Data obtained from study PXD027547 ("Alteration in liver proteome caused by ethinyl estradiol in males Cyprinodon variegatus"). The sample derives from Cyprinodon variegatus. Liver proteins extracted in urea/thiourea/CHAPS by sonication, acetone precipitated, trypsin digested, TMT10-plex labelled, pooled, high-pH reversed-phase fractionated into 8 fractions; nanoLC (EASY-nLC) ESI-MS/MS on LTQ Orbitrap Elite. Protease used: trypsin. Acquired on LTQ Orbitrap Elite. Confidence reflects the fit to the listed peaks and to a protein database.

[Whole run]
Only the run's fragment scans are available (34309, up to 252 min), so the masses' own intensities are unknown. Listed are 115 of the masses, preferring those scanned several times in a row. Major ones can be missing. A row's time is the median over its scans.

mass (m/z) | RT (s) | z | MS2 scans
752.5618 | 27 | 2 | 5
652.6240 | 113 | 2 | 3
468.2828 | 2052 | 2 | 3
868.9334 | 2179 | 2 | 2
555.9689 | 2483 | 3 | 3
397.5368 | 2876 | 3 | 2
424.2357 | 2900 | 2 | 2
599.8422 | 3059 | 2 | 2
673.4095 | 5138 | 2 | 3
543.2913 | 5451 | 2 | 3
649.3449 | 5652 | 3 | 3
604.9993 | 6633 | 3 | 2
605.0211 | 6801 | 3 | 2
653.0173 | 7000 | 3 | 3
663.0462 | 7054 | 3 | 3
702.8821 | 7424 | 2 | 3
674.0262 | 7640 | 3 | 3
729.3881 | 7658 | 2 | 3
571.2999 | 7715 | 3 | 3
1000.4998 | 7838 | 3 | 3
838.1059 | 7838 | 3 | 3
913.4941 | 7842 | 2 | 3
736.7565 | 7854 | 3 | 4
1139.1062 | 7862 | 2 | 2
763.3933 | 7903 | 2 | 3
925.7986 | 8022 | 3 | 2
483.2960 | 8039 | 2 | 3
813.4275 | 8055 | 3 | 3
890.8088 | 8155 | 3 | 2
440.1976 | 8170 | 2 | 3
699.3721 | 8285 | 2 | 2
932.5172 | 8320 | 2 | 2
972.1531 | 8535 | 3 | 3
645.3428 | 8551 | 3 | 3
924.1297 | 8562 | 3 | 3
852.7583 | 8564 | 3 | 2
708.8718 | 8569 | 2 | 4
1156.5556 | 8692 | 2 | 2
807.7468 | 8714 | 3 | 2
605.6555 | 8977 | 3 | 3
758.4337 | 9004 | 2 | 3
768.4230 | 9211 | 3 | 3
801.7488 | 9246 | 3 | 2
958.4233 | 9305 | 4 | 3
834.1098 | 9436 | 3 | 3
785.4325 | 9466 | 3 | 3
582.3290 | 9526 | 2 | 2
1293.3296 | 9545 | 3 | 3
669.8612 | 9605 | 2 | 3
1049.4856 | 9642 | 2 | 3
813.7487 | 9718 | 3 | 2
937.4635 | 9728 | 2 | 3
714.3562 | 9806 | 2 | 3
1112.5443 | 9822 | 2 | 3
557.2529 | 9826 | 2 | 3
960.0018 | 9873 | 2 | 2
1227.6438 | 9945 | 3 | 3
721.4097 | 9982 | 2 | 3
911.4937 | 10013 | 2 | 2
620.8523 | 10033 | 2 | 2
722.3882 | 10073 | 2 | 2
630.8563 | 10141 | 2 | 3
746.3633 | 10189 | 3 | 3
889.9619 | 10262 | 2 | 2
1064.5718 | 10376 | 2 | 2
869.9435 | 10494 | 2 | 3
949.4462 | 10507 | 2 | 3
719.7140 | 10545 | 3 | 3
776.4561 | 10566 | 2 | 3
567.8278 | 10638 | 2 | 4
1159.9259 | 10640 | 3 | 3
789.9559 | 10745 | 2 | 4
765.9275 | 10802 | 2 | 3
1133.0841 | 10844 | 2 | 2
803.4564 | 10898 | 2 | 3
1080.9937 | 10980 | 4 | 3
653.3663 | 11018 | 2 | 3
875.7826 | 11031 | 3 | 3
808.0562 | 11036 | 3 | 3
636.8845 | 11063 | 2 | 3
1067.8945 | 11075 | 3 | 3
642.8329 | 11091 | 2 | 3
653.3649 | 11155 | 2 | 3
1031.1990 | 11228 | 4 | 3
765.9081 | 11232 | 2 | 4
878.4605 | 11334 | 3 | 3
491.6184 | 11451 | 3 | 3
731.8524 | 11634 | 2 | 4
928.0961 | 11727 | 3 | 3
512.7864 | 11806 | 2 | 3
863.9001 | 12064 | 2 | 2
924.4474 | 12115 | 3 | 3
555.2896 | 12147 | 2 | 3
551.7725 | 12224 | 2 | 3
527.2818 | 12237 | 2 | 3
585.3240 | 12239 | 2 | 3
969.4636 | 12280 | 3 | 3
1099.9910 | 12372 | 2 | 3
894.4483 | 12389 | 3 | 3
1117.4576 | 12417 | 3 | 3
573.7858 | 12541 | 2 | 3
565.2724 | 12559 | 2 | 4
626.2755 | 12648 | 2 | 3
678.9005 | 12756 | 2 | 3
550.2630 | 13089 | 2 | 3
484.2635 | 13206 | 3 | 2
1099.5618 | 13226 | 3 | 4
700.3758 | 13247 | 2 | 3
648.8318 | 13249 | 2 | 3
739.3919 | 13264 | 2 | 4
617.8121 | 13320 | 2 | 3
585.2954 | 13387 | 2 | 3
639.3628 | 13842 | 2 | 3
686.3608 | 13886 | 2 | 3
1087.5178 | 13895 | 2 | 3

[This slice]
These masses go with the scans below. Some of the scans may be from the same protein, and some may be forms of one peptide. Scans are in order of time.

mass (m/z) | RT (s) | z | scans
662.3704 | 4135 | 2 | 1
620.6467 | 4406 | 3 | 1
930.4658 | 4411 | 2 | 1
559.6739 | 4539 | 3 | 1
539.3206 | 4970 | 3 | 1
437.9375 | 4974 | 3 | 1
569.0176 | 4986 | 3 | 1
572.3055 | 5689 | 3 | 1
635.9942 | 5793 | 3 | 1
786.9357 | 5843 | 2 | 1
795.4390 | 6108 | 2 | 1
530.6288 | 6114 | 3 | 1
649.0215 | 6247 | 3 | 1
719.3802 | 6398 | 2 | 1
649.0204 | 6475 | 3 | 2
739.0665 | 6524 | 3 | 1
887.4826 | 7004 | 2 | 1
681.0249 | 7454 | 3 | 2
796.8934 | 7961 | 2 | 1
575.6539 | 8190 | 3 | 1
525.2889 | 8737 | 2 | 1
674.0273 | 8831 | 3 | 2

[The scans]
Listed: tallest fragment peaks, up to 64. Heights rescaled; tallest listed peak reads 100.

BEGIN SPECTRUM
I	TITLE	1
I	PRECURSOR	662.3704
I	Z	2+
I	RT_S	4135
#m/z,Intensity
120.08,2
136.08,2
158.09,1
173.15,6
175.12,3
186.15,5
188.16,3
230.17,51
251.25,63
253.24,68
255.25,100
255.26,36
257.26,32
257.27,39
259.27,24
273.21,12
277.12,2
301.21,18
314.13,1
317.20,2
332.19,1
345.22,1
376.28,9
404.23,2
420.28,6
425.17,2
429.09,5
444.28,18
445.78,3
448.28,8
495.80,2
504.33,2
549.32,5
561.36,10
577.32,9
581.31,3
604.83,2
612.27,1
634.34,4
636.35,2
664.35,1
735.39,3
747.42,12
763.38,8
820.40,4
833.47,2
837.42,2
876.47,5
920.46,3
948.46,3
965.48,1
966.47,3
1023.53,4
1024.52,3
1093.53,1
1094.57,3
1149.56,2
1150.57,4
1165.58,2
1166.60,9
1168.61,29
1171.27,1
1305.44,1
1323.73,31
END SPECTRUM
Peptide: (tmt)-AFEGEGQK(tmt) 99%
Source protein: NSFL1 cofactor p47 (A0A3Q2E0T4)
Peak assignments:
m/z 230.17: cleaved tag
m/z 1323.73: parent
m/z 301.21: b1
m/z 273.21: a1
m/z 747.42: y5
m/z 561.36: y3
m/z 376.28: y1
m/z 577.32: b3
m/z 448.28: b2
m/z 763.38: b5
m/z 420.28: a2
m/z 876.47: y6
m/z 549.32: a3
m/z 1023.53: y7
m/z 820.40: b6
m/z 634.34: b4
m/z 948.46: b7
m/z 735.39: a5
m/z 920.46: a7
m/z 504.33: y2
m/z 120.08: imm(F)

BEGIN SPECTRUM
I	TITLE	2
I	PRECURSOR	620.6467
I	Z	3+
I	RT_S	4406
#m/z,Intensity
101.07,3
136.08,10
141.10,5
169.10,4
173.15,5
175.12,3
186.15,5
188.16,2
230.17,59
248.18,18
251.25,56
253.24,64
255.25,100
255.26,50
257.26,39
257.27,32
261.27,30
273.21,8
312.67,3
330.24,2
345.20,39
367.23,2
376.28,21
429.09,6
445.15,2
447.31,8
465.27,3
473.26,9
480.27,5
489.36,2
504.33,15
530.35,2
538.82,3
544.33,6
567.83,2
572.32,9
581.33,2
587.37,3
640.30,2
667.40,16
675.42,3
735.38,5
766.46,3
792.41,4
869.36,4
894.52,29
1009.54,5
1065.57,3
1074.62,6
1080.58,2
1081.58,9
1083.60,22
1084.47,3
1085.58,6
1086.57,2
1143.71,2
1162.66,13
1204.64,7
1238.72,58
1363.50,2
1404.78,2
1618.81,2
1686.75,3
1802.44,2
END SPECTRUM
Peptide: (tmt)-SYC(cam)NDQSTGEIK(tmt) 90%
Source protein: Hypoxanthine phosphoribosyltransferase (A0A3Q2G286)
Peak assignments:
m/z 230.17: cleaved tag
m/z 376.28: y1
m/z 136.08: imm(Y)
m/z 480.27: b2
m/z 869.36: b5
m/z 1084.47: b7
m/z 101.07: imm(Q)
m/z 675.42: y4
m/z 489.36: y2
m/z 640.30: b3

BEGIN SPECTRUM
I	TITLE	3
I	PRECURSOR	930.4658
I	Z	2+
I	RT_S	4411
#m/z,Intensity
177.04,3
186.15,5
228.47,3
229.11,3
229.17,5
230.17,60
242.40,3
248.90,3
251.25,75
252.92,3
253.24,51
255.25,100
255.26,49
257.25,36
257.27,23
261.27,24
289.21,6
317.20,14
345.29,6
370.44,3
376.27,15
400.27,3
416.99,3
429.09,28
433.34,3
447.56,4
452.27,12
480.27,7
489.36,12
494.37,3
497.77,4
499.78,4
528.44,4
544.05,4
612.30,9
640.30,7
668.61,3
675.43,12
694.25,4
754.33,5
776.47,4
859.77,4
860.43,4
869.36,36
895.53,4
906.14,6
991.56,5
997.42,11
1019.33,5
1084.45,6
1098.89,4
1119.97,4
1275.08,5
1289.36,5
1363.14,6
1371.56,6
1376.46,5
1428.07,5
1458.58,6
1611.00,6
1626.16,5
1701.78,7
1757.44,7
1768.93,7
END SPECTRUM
Same neutral mass as scan 2, at another charge and at about the same time. Shared peaks include that scan's b2, b3, b5, b7, y1, y2 and y4.
Peptide: (tmt)-SYC(cam)NDQSTGEIK(tmt) 99%
Source protein: Hypoxanthine phosphoribosyltransferase (A0A3Q2G286)
Peak assignments:
m/z 230.17: cleaved tag
m/z 869.36: b5
m/z 376.27: y1
m/z 317.20: b1
m/z 489.36: y2
m/z 452.27: a2
m/z 675.43: y4
m/z 997.42: b6
m/z 612.30: a3
m/z 480.27: b2
m/z 640.30: b3
m/z 289.21: a1
m/z 1371.56: b10
m/z 1084.45: b7
m/z 754.33: b4
m/z 991.56: y7
m/z 776.47: y5

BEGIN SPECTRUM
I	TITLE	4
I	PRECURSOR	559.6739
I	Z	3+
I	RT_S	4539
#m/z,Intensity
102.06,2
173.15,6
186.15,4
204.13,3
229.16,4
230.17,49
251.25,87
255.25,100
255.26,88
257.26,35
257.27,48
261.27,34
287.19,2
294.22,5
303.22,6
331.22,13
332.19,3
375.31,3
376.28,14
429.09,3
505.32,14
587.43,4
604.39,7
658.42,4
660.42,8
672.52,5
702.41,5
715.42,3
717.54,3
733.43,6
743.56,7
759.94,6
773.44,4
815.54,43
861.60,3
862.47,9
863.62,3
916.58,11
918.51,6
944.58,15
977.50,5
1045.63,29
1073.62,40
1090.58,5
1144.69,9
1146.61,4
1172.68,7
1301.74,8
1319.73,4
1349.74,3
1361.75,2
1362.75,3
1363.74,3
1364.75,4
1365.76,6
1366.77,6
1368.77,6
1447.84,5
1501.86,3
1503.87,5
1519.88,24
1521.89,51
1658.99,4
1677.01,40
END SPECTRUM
Peptide: (tmt)-VK(tmt)EEEVEK(tmt) 60%; (tmt)-K(tmt)VEEEVEK(tmt) 20%
Source protein: Tuftelin 1a (A0A3Q2DRM3), if the peptide is right
Peak assignments (top candidate):
m/z 230.17: cleaved tag
m/z 815.54: b3
m/z 1073.62: b5
m/z 1677.01: parent
m/z 1045.63: a5
m/z 944.58: b4
m/z 505.32: y2
m/z 376.28: y1
m/z 916.58: a4
m/z 1144.69: a6
m/z 862.47: y5
m/z 1301.74: b7
m/z 1172.68: b6
m/z 604.39: y3
m/z 733.43: y4
m/z 715.42: y4-H2O
m/z 102.06: imm(E)

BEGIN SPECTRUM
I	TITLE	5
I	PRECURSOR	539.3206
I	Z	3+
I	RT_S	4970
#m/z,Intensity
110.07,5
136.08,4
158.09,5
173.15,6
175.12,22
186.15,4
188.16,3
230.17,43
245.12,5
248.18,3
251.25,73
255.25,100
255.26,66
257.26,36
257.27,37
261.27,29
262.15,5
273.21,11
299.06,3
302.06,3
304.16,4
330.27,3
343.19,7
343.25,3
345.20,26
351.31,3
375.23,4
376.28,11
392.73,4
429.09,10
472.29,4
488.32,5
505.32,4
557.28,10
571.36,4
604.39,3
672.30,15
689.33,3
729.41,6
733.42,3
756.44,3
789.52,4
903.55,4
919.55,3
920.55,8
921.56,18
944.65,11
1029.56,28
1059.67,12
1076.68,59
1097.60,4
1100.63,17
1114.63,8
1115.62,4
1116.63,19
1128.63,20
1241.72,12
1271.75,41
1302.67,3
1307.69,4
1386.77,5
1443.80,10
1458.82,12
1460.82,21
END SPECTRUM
Peptide: (tmt)-DPDDK(tmt)VILSR 99%
Source protein: Transmembrane p24 trafficking protein 9 (A0A3Q2CJV9)
Peak assignments:
m/z 230.17: cleaved tag
m/z 1271.75: y9
m/z 1029.56: b5
m/z 345.20: b1
m/z 175.12: y1
m/z 1128.63: b6
m/z 1100.63: a6
m/z 672.30: b4
m/z 1059.67: y7
m/z 1241.72: b7
m/z 944.65: y6
m/z 557.28: b3
m/z 488.32: y4
m/z 158.09: y1-NH3
m/z 245.12: y2-NH3
m/z 262.15: y2
m/z 375.23: y3

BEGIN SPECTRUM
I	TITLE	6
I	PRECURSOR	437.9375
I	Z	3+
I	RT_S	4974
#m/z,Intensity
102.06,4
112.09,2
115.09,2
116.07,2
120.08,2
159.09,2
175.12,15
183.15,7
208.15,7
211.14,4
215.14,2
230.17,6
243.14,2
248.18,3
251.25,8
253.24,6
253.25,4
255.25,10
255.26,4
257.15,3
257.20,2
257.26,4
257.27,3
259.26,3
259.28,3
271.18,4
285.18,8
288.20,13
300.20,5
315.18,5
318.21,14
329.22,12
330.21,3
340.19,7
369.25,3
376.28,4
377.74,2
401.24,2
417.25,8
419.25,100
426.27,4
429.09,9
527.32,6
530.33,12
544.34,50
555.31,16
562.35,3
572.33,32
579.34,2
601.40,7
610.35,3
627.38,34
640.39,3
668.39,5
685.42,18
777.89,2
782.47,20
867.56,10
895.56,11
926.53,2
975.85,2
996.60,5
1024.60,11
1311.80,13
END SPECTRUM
Peptide: (tmt)-RGEIPLELR 99%
Source protein: NSFL1 cofactor p47 (A0A3Q2E0T4)
Peak assignments:
m/z 544.34: a3
m/z 627.38: y5
m/z 572.33: b3
m/z 782.47: b5
m/z 685.42: b4
m/z 555.31: b3-NH3
m/z 175.12: y1
m/z 1311.80: parent
m/z 288.20: y2
m/z 530.33: y4
m/z 1024.60: b7
m/z 895.56: b6
m/z 867.56: a6
m/z 417.25: y3
m/z 183.15: IP-CO internal
m/z 340.19: EIP internal
m/z 230.17: cleaved tag
m/z 996.60: a7
m/z 668.39: b4-NH3
m/z 102.06: imm(E)
m/z 211.14: IP internal
m/z 426.27: b2-NH3
m/z 271.18: y2-NH3
m/z 610.35: y5-NH3
m/z 215.14: EI-CO internal
m/z 243.14: EI internal
m/z 112.09: imm(R-NH3)
m/z 926.53: y8

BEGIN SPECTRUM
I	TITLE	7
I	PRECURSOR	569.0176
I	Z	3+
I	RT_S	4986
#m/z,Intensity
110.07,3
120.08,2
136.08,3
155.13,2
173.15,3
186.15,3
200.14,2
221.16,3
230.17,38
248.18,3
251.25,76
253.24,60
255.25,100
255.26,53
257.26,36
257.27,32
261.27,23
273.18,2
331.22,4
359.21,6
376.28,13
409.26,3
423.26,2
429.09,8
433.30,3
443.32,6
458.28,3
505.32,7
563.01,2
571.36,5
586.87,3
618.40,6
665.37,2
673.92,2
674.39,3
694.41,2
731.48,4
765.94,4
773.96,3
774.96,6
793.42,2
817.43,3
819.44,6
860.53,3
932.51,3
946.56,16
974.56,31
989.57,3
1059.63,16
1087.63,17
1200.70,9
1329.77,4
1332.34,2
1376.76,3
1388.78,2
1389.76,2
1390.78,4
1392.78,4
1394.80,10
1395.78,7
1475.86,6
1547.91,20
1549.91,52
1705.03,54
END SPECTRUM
Peptide: (tmt)-EK(tmt)EELIEK(tmt) 90%
Source protein: Synthesis of cytochrome C oxidase 1 (A0A3Q2DPP4)
Peak assignments:
m/z 1705.03: parent
m/z 230.17: cleaved tag
m/z 974.56: b4
m/z 1087.63: b5
m/z 946.56: a4
m/z 376.28: y1
m/z 505.32: y2
m/z 618.40: y3
m/z 359.21: b1
m/z 1329.77: b7
m/z 731.48: y4
m/z 331.22: a1
m/z 860.53: y5
m/z 989.57: y6
m/z 563.01: parent-H2O 3+
m/z 423.26: b3 2+
m/z 673.92: y7 2+

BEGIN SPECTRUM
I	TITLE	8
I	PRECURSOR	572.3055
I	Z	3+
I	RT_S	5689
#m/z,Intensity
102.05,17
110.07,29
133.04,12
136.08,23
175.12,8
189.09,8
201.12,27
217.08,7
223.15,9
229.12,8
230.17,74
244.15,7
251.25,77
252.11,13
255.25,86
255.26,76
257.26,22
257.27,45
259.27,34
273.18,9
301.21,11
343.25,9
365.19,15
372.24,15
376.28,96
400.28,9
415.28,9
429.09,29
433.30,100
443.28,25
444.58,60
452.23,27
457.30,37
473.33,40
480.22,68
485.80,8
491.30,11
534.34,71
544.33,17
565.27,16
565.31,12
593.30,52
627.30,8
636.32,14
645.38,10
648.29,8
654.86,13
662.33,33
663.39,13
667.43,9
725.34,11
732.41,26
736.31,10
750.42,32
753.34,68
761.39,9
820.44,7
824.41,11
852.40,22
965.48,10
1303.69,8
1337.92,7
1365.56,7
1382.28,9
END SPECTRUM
Peptide: DLNHIC(cam)VISETGK(tmt) 99%
Source protein: Hypoxanthine phosphoribosyltransferase (A0A3Q2G286)
Peak assignments:
m/z 433.30: y2
m/z 376.28: y1
m/z 230.17: cleaved tag
m/z 534.34: y3
m/z 480.22: b4
m/z 753.34: b6
m/z 593.30: b5
m/z 750.42: y5
m/z 110.07: imm(H)
m/z 452.23: a4
m/z 201.12: a2
m/z 732.41: y5-H2O
m/z 852.40: b7
m/z 102.05: imm(E)
m/z 365.19: LNH internal
m/z 663.39: y4
m/z 133.04: imm(C(cam))
m/z 565.31: a5
m/z 824.41: a7
m/z 725.34: a6
m/z 645.38: y4-H2O
m/z 736.31: b6-NH3
m/z 965.48: b8
m/z 415.28: y2-H2O
m/z 229.12: b2

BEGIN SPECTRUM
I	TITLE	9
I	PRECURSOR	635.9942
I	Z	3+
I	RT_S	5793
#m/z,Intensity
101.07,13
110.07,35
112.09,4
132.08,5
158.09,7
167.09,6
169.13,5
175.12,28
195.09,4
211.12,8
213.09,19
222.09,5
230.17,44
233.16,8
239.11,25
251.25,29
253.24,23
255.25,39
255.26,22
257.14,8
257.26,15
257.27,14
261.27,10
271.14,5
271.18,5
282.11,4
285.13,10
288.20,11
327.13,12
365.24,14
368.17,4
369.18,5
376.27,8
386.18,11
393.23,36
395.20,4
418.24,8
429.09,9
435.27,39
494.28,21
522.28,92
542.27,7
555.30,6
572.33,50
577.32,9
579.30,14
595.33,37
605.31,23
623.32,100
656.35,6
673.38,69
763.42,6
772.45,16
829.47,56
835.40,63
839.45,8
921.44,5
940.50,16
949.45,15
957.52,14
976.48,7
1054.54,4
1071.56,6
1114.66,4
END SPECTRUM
Peptide: (tmt)-YETPDNQGVTHFLR 99%
Source protein: Ubiquinol-cytochrome c reductase core protein 2b (A0A3Q2DA38)
Peak assignments:
m/z 623.32: b3
m/z 522.28: b2
m/z 673.38: y5
m/z 835.40: b5
m/z 829.47: y7
m/z 572.33: y4
m/z 230.17: cleaved tag
m/z 435.27: y3
m/z 595.33: a3
m/z 393.23: b1
m/z 110.07: imm(H)
m/z 175.12: y1
m/z 239.11: TH internal
m/z 605.31: b3-H2O
m/z 494.28: a2
m/z 213.09: PD internal
m/z 772.45: y6
m/z 940.50: y8-NH3
m/z 949.45: b6
m/z 365.24: a1
m/z 957.52: y8
m/z 101.07: imm(Q)
m/z 327.13: PDN internal
m/z 386.18: THF internal
m/z 288.20: y2
m/z 285.13: HF internal
m/z 211.12: TH-CO internal
m/z 257.14: HF-CO internal
m/z 418.24: y3-NH3
m/z 158.09: y1-NH3
m/z 656.35: y5-NH3
m/z 1071.56: y9
m/z 555.30: y4-NH3
m/z 271.18: y2-NH3
m/z 112.09: imm(R-NH3)
m/z 395.20: GVTH internal
m/z 368.17: THF-H2O internal
m/z 1054.54: y9-NH3

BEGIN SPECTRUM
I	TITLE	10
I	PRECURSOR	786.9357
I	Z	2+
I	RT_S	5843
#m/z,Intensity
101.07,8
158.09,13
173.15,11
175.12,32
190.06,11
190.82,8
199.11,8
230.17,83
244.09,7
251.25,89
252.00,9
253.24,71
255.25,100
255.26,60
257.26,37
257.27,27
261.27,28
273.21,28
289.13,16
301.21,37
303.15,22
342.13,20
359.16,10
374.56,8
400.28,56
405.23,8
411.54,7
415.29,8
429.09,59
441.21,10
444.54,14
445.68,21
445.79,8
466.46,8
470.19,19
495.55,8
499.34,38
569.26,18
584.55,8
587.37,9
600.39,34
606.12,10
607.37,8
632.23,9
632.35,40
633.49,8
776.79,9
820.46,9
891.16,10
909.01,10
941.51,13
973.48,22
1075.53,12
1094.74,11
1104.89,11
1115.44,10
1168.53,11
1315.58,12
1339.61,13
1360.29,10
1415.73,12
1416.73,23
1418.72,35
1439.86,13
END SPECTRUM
Peptide: (tmt)-AVVTPEDQVVMR 99%
Source protein: Protein tyrosine kinase 7 (inactive) (A0A3Q2D461)
Peak assignments:
m/z 230.17: cleaved tag
m/z 400.28: b2
m/z 632.35: y5
m/z 499.34: b3
m/z 301.21: b1
m/z 600.39: b4
m/z 175.12: y1
m/z 273.21: a1
m/z 973.48: y8
m/z 342.13: PED internal
m/z 470.19: PEDQ internal
m/z 569.26: PEDQV internal
m/z 289.13: y2-NH3
m/z 941.51: b7
m/z 158.09: y1-NH3
m/z 405.23: y3
m/z 101.07: imm(Q)

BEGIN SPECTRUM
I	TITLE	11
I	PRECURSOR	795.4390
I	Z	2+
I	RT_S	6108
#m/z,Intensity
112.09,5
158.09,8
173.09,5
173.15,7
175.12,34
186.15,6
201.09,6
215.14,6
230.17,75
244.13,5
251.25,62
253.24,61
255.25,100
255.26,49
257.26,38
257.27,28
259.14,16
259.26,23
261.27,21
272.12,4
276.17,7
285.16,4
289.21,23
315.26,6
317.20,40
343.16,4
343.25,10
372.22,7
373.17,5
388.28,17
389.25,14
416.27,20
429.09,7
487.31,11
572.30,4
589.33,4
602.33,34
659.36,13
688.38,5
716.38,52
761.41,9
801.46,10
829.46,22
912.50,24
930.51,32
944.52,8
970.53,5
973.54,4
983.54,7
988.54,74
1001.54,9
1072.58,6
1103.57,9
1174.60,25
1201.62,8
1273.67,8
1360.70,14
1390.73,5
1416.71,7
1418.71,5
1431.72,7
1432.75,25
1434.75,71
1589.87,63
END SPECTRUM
Peptide: (tmt)-SVADGGITAAELTR 99%
Source protein: Ubiquinol-cytochrome c reductase core protein 2b (A0A3Q2DA38)
Peak assignments:
m/z 230.17: cleaved tag
m/z 988.54: y10
m/z 1589.87: parent
m/z 716.38: b6
m/z 317.20: b1
m/z 602.33: b4
m/z 175.12: y1
m/z 930.51: b8
m/z 1174.60: y12
m/z 912.50: b8-H2O
m/z 289.21: a1
m/z 829.46: b7
m/z 416.27: b2
m/z 388.28: a2
m/z 259.14: y2-NH3
m/z 389.25: y3
m/z 659.36: b5
m/z 487.31: b3
m/z 801.46: a7
m/z 1103.57: y11
m/z 761.41: y7
m/z 1001.54: b9
m/z 1273.67: y13
m/z 1201.62: b11
m/z 158.09: y1-NH3
m/z 276.17: y2
m/z 372.22: y3-NH3
m/z 983.54: b9-H2O
m/z 1072.58: b10
m/z 201.09: AE internal
m/z 215.14: IT internal
m/z 373.17: TAAE internal
m/z 688.38: a6
m/z 244.13: TAA internal
m/z 970.53: y10-H2O
m/z 173.09: TA internal
m/z 112.09: imm(R-NH3)
m/z 572.30: y5-NH3
m/z 272.12: AAE internal
m/z 589.33: y5
m/z 343.16: VADG internal

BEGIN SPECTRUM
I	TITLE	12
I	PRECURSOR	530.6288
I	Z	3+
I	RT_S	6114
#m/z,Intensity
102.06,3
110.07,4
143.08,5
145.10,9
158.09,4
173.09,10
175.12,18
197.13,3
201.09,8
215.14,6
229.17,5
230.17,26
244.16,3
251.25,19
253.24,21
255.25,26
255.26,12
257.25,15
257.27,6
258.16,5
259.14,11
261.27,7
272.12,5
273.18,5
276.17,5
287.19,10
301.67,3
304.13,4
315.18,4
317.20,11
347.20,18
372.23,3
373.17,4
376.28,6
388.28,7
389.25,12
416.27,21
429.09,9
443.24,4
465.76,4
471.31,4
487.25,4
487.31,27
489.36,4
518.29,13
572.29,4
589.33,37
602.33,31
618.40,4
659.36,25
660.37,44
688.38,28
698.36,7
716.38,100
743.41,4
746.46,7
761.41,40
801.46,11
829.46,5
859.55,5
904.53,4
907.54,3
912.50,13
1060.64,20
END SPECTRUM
The same neutral mass as scan 11, at another charge and at about the same time. Recurring here: that scan's b5, b6, b7, y1, y2, y3, y5 and y7.
Peptide: (tmt)-SVADGGITAAELTR 99%
Source protein: Ubiquinol-cytochrome c reductase core protein 2b (A0A3Q2DA38)
Peak assignments:
m/z 716.38: b6
m/z 660.37: y6
m/z 761.41: y7
m/z 589.33: y5
m/z 602.33: b4
m/z 688.38: a6
m/z 487.31: b3
m/z 230.17: cleaved tag
m/z 659.36: b5
m/z 416.27: b2
m/z 175.12: y1
m/z 912.50: b8-H2O
m/z 518.29: y4
m/z 389.25: y3
m/z 317.20: b1
m/z 259.14: y2-NH3
m/z 801.46: a7
m/z 173.09: TA internal
m/z 145.10: TA-CO internal
m/z 201.09: AE internal
m/z 698.36: b6-H2O
m/z 388.28: a2
m/z 215.14: IT internal
m/z 829.46: b7
m/z 143.08: AA internal
m/z 258.16: y2-H2O
m/z 276.17: y2
m/z 272.12: AAE internal
m/z 743.41: y7-H2O
m/z 373.17: TAAE internal
m/z 158.09: y1-NH3
m/z 372.23: y3-NH3
m/z 197.13: IT-H2O internal
m/z 102.06: imm(E)

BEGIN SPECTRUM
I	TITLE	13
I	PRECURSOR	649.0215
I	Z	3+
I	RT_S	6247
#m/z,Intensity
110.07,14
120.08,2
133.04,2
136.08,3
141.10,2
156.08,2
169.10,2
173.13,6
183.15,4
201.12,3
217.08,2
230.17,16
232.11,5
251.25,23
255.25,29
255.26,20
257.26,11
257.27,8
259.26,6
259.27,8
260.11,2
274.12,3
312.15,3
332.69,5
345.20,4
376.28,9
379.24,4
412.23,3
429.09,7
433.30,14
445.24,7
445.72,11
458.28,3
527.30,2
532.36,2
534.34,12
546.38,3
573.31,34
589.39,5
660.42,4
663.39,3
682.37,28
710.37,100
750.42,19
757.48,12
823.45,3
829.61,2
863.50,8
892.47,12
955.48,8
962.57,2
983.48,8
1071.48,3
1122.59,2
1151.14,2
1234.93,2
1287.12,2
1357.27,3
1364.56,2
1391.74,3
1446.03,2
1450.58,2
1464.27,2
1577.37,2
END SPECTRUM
Relative to scan 8, this peptide measures about 230.15 Da heavier. The peaks in common include that scan's y1, y2, y3, y4 and y5. Moved by the same mass: that scan's b4 to 710.37, b5 to 823.45, b6 to 983.48.
Peptide: (tmt)-DLN(deam)HIC(cam)VISETGK(tmt) 99%
Source protein: Hypoxanthine phosphoribosyltransferase (A0A3Q2G286)
Peak assignments:
m/z 710.37: b4
m/z 573.31: b3
m/z 682.37: a4
m/z 750.42: y5
m/z 230.17: cleaved tag
m/z 110.07: imm(H)
m/z 433.30: y2
m/z 534.34: y3
m/z 376.28: y1
m/z 863.50: y6
m/z 955.48: a6
m/z 983.48: b6
m/z 173.13: IS-CO internal
m/z 232.11: C(cam)V-CO internal
m/z 345.20: b1
m/z 412.23: b5 2+
m/z 663.39: y4
m/z 458.28: b2
m/z 823.45: b5
m/z 201.12: IS internal
m/z 274.12: IC(cam) internal
m/z 962.57: y7
m/z 1122.59: y8
m/z 260.11: C(cam)V internal
m/z 133.04: imm(C(cam))
m/z 217.08: SE internal

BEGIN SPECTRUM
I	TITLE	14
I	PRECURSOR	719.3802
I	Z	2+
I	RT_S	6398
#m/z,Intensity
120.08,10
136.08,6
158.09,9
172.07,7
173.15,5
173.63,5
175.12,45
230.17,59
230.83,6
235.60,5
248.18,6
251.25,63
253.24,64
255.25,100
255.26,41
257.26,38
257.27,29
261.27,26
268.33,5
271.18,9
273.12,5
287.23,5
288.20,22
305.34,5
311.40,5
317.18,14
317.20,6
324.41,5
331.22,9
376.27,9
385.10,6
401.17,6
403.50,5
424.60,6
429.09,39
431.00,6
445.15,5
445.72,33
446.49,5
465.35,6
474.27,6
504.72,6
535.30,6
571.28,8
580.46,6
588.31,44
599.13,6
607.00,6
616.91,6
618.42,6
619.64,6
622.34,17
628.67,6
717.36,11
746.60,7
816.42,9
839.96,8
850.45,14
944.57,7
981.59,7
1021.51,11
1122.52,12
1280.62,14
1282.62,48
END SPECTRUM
Peptide: (tmt)-TGFSLDNGELR 99%
Source protein: NSFL1 cofactor p47 (A0A3Q2E0T4)
Peak assignments:
m/z 230.17: cleaved tag
m/z 175.12: y1
m/z 588.31: y5
m/z 288.20: y2
m/z 622.34: b4
m/z 850.45: b6
m/z 1021.51: b8
m/z 120.08: imm(F)
m/z 271.18: y2-NH3
m/z 816.42: y7
m/z 158.09: y1-NH3
m/z 331.22: b1
m/z 571.28: y5-NH3
m/z 474.27: y4
m/z 535.30: b3

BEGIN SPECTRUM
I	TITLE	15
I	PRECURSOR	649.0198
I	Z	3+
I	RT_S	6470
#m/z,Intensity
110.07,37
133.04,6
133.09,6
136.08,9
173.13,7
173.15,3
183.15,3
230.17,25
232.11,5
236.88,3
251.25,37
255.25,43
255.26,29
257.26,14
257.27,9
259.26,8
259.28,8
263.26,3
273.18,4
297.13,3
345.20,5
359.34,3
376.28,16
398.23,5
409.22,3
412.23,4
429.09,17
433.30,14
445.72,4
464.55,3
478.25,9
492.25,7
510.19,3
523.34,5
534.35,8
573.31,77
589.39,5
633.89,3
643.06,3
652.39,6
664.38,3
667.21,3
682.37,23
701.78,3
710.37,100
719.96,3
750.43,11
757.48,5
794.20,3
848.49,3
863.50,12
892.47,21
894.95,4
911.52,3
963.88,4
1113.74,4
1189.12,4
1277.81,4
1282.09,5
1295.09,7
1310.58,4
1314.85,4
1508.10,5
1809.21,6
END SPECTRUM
The same precursor as scan 13, but 4 min later. Recurring here: that scan's b3, b4, b5 2+, y1, y2, y3, y5 and y6.
Peptide: (tmt)-DLN(deam)HIC(cam)VISETGK(tmt) 98%
Source protein: Hypoxanthine phosphoribosyltransferase (A0A3Q2G286)
Peak assignments:
m/z 710.37: b4
m/z 573.31: b3
m/z 110.07: imm(H)
m/z 230.17: cleaved tag
m/z 682.37: a4
m/z 376.28: y1
m/z 433.30: y2
m/z 863.50: y6
m/z 750.43: y5
m/z 534.35: y3
m/z 492.25: b6 2+
m/z 133.04: imm(C(cam))
m/z 345.20: b1
m/z 412.23: b5 2+

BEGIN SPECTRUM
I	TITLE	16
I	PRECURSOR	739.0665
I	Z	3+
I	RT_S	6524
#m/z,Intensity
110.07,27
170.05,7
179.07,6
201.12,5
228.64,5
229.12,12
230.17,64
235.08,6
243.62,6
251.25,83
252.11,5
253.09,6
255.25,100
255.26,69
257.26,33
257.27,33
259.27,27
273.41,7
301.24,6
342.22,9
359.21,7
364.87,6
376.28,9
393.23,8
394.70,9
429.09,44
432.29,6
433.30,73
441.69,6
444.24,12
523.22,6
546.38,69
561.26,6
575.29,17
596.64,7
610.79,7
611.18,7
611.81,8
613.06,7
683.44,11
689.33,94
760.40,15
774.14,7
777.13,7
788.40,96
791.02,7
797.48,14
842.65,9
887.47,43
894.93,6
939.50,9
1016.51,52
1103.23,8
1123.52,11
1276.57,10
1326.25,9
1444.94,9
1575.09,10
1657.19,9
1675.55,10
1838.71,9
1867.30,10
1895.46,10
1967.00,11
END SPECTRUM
Peptide: (tmt)-EESNVVEVTAMNHLGK(tmt) 99%
Source protein: Nucleophosmin/nucleoplasmin, 3 (A0A3Q2CBG9)
Peak assignments:
m/z 788.40: b5
m/z 689.33: b4
m/z 433.30: y2
m/z 546.38: y3
m/z 230.17: cleaved tag
m/z 1016.51: b7
m/z 887.47: b6
m/z 110.07: imm(H)
m/z 575.29: b3
m/z 760.40: a5
m/z 797.48: y5
m/z 683.44: y4
m/z 376.28: y1
m/z 342.22: y4 2+
m/z 359.21: b1

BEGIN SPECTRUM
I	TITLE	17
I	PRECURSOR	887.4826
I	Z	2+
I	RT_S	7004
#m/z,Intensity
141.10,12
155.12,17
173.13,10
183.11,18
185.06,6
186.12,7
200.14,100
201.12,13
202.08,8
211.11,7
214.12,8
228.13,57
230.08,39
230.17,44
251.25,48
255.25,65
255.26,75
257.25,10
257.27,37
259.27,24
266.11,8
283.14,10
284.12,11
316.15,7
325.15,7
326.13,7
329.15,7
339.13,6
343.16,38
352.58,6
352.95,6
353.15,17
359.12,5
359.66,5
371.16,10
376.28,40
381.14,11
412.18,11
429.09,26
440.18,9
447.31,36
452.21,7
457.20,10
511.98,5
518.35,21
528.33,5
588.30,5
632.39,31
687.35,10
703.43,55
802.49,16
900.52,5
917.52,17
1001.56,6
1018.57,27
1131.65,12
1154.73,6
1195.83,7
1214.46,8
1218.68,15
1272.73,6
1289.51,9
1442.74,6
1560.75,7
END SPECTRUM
Peptide: NIDNVSLTDVANAAK(tmt) 99%
Source protein: Ubiquinol-cytochrome c reductase core protein 2b (A0A3Q2DA38)
Peak assignments:
m/z 200.14: a2
m/z 228.13: b2
m/z 703.43: y5
m/z 230.17: cleaved tag
m/z 376.28: y1
m/z 230.08: DN internal
m/z 343.16: b3
m/z 447.31: y2
m/z 632.39: y4
m/z 1018.57: y8
m/z 518.35: y3
m/z 183.11: SL-H2O internal
m/z 917.52: y7
m/z 802.49: y6
m/z 201.12: SL internal
m/z 1131.65: y9
m/z 173.13: SL-CO internal
m/z 457.20: b4
m/z 440.18: b4-NH3
m/z 214.12: NV internal
m/z 202.08: DN-CO internal
m/z 211.11: b2-NH3
m/z 186.12: NV-CO internal
m/z 325.15: b3-H2O
m/z 326.13: b3-NH3
m/z 329.15: DNV internal
m/z 316.15: TDV internal

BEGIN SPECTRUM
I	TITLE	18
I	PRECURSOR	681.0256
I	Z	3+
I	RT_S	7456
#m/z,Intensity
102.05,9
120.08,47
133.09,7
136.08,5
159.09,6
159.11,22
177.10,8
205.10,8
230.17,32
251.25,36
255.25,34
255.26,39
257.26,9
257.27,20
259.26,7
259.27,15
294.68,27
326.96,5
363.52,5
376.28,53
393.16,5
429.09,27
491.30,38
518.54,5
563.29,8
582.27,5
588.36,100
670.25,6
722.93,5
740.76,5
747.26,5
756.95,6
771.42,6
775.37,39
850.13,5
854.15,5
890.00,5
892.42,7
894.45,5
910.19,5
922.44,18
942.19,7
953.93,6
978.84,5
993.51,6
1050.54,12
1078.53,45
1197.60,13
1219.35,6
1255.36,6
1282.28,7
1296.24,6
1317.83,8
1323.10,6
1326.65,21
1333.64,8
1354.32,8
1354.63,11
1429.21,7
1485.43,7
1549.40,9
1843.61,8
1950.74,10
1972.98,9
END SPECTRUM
Peptide: SVGYRPDFVGFEVPDK(tmt) 99%
Source protein: Hypoxanthine phosphoribosyltransferase (A0A3Q2G286)
Peak assignments:
m/z 588.36: y3
m/z 376.28: y1
m/z 120.08: imm(F)
m/z 1078.53: b10
m/z 775.37: b7
m/z 491.30: y2
m/z 230.17: cleaved tag
m/z 294.68: y3 2+
m/z 159.11: a2
m/z 922.44: b8
m/z 1050.54: a10
m/z 102.05: imm(E)
m/z 563.29: b5
m/z 205.10: GF internal
m/z 177.10: GF-CO internal
m/z 136.08: imm(Y)
m/z 894.45: a8

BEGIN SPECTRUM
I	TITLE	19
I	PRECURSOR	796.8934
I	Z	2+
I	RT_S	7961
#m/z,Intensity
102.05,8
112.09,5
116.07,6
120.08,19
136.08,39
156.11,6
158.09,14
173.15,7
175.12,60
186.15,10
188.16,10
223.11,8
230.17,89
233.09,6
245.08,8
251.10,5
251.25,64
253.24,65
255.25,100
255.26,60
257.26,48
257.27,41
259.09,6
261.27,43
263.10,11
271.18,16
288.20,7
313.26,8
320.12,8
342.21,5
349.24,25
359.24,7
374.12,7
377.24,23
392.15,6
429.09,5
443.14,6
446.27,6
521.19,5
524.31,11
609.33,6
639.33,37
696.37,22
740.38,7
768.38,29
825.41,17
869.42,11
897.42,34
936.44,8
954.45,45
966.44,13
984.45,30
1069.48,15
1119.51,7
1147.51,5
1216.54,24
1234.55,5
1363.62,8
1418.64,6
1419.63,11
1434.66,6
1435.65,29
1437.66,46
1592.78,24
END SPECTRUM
Peptide: (tmt)-FFDEESYSALR 99%
Source protein: Translocon-associated protein subunit delta (A0A3Q2DJS7)
Peak assignments:
m/z 230.17: cleaved tag
m/z 175.12: y1
m/z 954.45: y8
m/z 136.08: imm(Y)
m/z 639.33: b3
m/z 897.42: b5
m/z 984.45: b6
m/z 768.38: b4
m/z 349.24: a1
m/z 1216.54: y10
m/z 1592.78: parent
m/z 377.24: b1
m/z 696.37: y6
m/z 120.08: imm(F)
m/z 825.41: y7
m/z 271.18: y2-NH3
m/z 1069.48: y9
m/z 158.09: y1-NH3
m/z 966.44: b6-H2O
m/z 869.42: a5
m/z 524.31: b2
m/z 936.44: y8-H2O
m/z 102.05: imm(E)
m/z 359.24: y3
m/z 740.38: a4
m/z 288.20: y2
m/z 374.12: DEE internal
m/z 1119.51: a7
m/z 392.15: FDE internal
m/z 609.33: y5
m/z 446.27: y4
m/z 112.09: imm(R-NH3)
m/z 1234.55: b8
m/z 1147.51: b7
m/z 342.21: y3-NH3
m/z 521.19: FDEE internal

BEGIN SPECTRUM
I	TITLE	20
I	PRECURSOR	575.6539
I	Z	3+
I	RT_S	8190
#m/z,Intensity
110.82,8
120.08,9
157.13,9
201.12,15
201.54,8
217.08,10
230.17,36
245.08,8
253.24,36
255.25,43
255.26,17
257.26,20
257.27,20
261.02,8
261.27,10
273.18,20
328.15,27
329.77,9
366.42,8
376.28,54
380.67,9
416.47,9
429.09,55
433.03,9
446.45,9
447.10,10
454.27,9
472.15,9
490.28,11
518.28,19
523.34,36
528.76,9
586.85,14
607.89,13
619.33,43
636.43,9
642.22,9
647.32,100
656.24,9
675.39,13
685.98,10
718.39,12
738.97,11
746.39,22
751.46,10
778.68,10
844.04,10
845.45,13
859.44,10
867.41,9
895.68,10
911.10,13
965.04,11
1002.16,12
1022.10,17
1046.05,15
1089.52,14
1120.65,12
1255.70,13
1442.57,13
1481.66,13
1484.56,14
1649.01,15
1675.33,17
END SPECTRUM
Peptide: (tmt)-SSNEVVEDLFK(tmt) 99%
Source protein: NSFL1 cofactor p47 (A0A3Q2E0T4)
Peak assignments:
m/z 647.32: b4
m/z 376.28: y1
m/z 619.33: a4
m/z 523.34: y2
m/z 230.17: cleaved tag
m/z 746.39: b5
m/z 518.28: b3
m/z 1089.52: b8
m/z 845.45: b6
m/z 718.39: a5
m/z 490.28: y6 2+
m/z 751.46: y4
m/z 636.43: y3
m/z 120.08: imm(F)

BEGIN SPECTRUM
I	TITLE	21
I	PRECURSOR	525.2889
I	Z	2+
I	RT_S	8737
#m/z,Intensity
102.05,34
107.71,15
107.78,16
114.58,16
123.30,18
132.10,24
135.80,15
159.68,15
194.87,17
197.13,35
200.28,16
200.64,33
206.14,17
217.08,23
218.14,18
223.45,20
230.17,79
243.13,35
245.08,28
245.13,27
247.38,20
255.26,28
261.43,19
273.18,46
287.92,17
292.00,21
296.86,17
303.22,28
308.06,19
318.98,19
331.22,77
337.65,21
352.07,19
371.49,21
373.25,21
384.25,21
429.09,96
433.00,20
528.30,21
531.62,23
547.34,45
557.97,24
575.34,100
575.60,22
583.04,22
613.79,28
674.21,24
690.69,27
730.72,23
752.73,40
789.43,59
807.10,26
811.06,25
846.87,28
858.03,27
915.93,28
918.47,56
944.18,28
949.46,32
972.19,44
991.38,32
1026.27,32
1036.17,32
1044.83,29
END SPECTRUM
Peptide: (tmt)-TPFVDEI 55%; (tmt)-TPFVDEL 40%
Source protein: Ubiquinol-cytochrome c reductase core protein 2b (A0A3Q2DA38)
Peak assignments (top candidate):
m/z 575.34: b3
m/z 230.17: cleaved tag
m/z 331.22: b1
m/z 789.43: b5
m/z 918.47: b6
m/z 547.34: a3
m/z 243.13: y2-H2O
m/z 102.05: imm(E)
m/z 303.22: a1
m/z 132.10: y1

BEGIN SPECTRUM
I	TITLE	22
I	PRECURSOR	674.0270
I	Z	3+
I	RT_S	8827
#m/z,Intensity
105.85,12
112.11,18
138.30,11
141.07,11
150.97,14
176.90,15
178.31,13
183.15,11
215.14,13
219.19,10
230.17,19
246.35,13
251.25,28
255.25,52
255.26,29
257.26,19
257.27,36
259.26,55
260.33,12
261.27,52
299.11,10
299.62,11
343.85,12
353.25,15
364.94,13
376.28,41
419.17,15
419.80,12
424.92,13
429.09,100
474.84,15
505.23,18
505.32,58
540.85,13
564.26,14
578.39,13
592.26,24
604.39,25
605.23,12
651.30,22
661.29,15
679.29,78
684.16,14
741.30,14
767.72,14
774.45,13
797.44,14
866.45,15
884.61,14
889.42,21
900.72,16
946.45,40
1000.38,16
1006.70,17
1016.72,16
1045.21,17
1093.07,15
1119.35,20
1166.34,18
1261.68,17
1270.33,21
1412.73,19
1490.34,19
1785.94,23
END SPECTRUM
Peptide: (tmt)-DC(cam)SSPLGLEDLVEK(tmt) 99%
Source protein: Protein transport protein Sec31A (A0A3Q2DRH3)
Peak assignments:
m/z 679.29: b4
m/z 505.32: y2
m/z 376.28: y1
m/z 946.45: b7
m/z 604.39: y3
m/z 592.26: b3
m/z 651.30: a4
m/z 889.42: b6
m/z 230.17: cleaved tag
m/z 505.23: b2
m/z 661.29: b4-H2O
m/z 564.26: a3

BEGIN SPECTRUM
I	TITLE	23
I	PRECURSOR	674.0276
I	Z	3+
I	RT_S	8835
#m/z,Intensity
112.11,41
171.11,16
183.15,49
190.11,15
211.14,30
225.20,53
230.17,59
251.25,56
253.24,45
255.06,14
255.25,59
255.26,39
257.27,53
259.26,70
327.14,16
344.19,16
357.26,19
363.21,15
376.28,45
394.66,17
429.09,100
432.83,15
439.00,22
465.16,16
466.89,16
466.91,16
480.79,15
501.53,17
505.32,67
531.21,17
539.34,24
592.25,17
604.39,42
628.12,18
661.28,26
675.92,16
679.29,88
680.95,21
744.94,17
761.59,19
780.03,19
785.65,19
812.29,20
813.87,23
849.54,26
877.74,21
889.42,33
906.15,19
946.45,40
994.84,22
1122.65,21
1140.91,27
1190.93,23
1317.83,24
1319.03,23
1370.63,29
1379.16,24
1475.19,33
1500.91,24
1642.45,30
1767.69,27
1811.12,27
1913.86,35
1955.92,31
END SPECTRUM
The same precursor as scan 22 and at about the same time. Recurring here: that scan's b3, b4, b7, y1, y2 and y3.
Peptide: (tmt)-DC(cam)SSPLGLEDLVEK(tmt) 99%
Source protein: Protein transport protein Sec31A (A0A3Q2DRH3)
Peak assignments:
m/z 679.29: b4
m/z 505.32: y2
m/z 230.17: cleaved tag
m/z 376.28: y1
m/z 604.39: y3
m/z 946.45: b7
m/z 661.28: b4-H2O
m/z 592.25: b3

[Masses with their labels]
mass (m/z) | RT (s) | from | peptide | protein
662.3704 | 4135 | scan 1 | (tmt)-AFEGEGQK(tmt) | NSFL1 cofactor p47 (A0A3Q2E0T4)
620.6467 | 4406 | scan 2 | (tmt)-SYC(cam)NDQSTGEIK(tmt) | Hypoxanthine phosphoribosyltransferase (A0A3Q2G286)
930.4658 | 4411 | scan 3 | (tmt)-SYC(cam)NDQSTGEIK(tmt) | Hypoxanthine phosphoribosyltransferase (A0A3Q2G286)
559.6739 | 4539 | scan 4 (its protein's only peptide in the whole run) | (tmt)-VK(tmt)EEEVEK(tmt) (uncertain) | Tuftelin 1a (A0A3Q2DRM3), if the peptide is right (rests on one peptide)
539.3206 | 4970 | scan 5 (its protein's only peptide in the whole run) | (tmt)-DPDDK(tmt)VILSR | Transmembrane p24 trafficking protein 9 (A0A3Q2CJV9) (rests on one peptide)
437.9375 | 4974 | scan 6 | (tmt)-RGEIPLELR | NSFL1 cofactor p47 (A0A3Q2E0T4)
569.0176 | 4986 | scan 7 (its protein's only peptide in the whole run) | (tmt)-EK(tmt)EELIEK(tmt) | Synthesis of cytochrome C oxidase 1 (A0A3Q2DPP4) (rests on one peptide)
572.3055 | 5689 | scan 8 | DLNHIC(cam)VISETGK(tmt) | Hypoxanthine phosphoribosyltransferase (A0A3Q2G286)
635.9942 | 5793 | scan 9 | (tmt)-YETPDNQGVTHFLR | Ubiquinol-cytochrome c reductase core protein 2b (A0A3Q2DA38)
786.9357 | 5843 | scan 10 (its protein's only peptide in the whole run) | (tmt)-AVVTPEDQVVMR | Protein tyrosine kinase 7 (inactive) (A0A3Q2D461) (rests on one peptide)
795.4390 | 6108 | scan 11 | (tmt)-SVADGGITAAELTR | Ubiquinol-cytochrome c reductase core protein 2b (A0A3Q2DA38)
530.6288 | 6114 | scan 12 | (tmt)-SVADGGITAAELTR | Ubiquinol-cytochrome c reductase core protein 2b (A0A3Q2DA38)
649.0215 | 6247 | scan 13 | (tmt)-DLN(deam)HIC(cam)VISETGK(tmt) | Hypoxanthine phosphoribosyltransferase (A0A3Q2G286)
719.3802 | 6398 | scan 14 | (tmt)-TGFSLDNGELR | NSFL1 cofactor p47 (A0A3Q2E0T4)
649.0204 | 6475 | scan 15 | (tmt)-DLN(deam)HIC(cam)VISETGK(tmt) | Hypoxanthine phosphoribosyltransferase (A0A3Q2G286)
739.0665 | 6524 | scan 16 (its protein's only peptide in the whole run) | (tmt)-EESNVVEVTAMNHLGK(tmt) | Nucleophosmin/nucleoplasmin, 3 (A0A3Q2CBG9) (rests on one peptide)
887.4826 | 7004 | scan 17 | NIDNVSLTDVANAAK(tmt) | Ubiquinol-cytochrome c reductase core protein 2b (A0A3Q2DA38)
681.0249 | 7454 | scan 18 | SVGYRPDFVGFEVPDK(tmt) | Hypoxanthine phosphoribosyltransferase (A0A3Q2G286)
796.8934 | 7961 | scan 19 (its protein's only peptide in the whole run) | (tmt)-FFDEESYSALR | Translocon-associated protein subunit delta (A0A3Q2DJS7) (rests on one peptide)
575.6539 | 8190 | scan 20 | (tmt)-SSNEVVEDLFK(tmt) | NSFL1 cofactor p47 (A0A3Q2E0T4)
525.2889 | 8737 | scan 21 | (tmt)-TPFVDEI (I or L uncertain) | Ubiquinol-cytochrome c reductase core protein 2b (A0A3Q2DA38)
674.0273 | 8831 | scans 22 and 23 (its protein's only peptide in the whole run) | (tmt)-DC(cam)SSPLGLEDLVEK(tmt) | Protein transport protein Sec31A (A0A3Q2DRH3) (rests on one peptide)

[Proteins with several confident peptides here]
- Scans 1, 6, 14 and 20: 4 peptides of NSFL1 cofactor p47 (A0A3Q2E0T4). These scans cover residues 114-124, 190-200, 216-224 and 253-260 of its 343 residues.
- Scans 2, 3, 8, 13, 15 and 18: 3 peptides of Hypoxanthine phosphoribosyltransferase (A0A3Q2G286). These scans cover residues 104-115, 171-186 and 201-213 of its 218 residues.
- Scans 9, 11, 12, 17 and 21: 4 peptides of Ubiquinol-cytochrome c reductase core protein 2b (A0A3Q2DA38). These scans cover residues 66-79, 355-368, 410-424 and 442-448 of its 448 residues.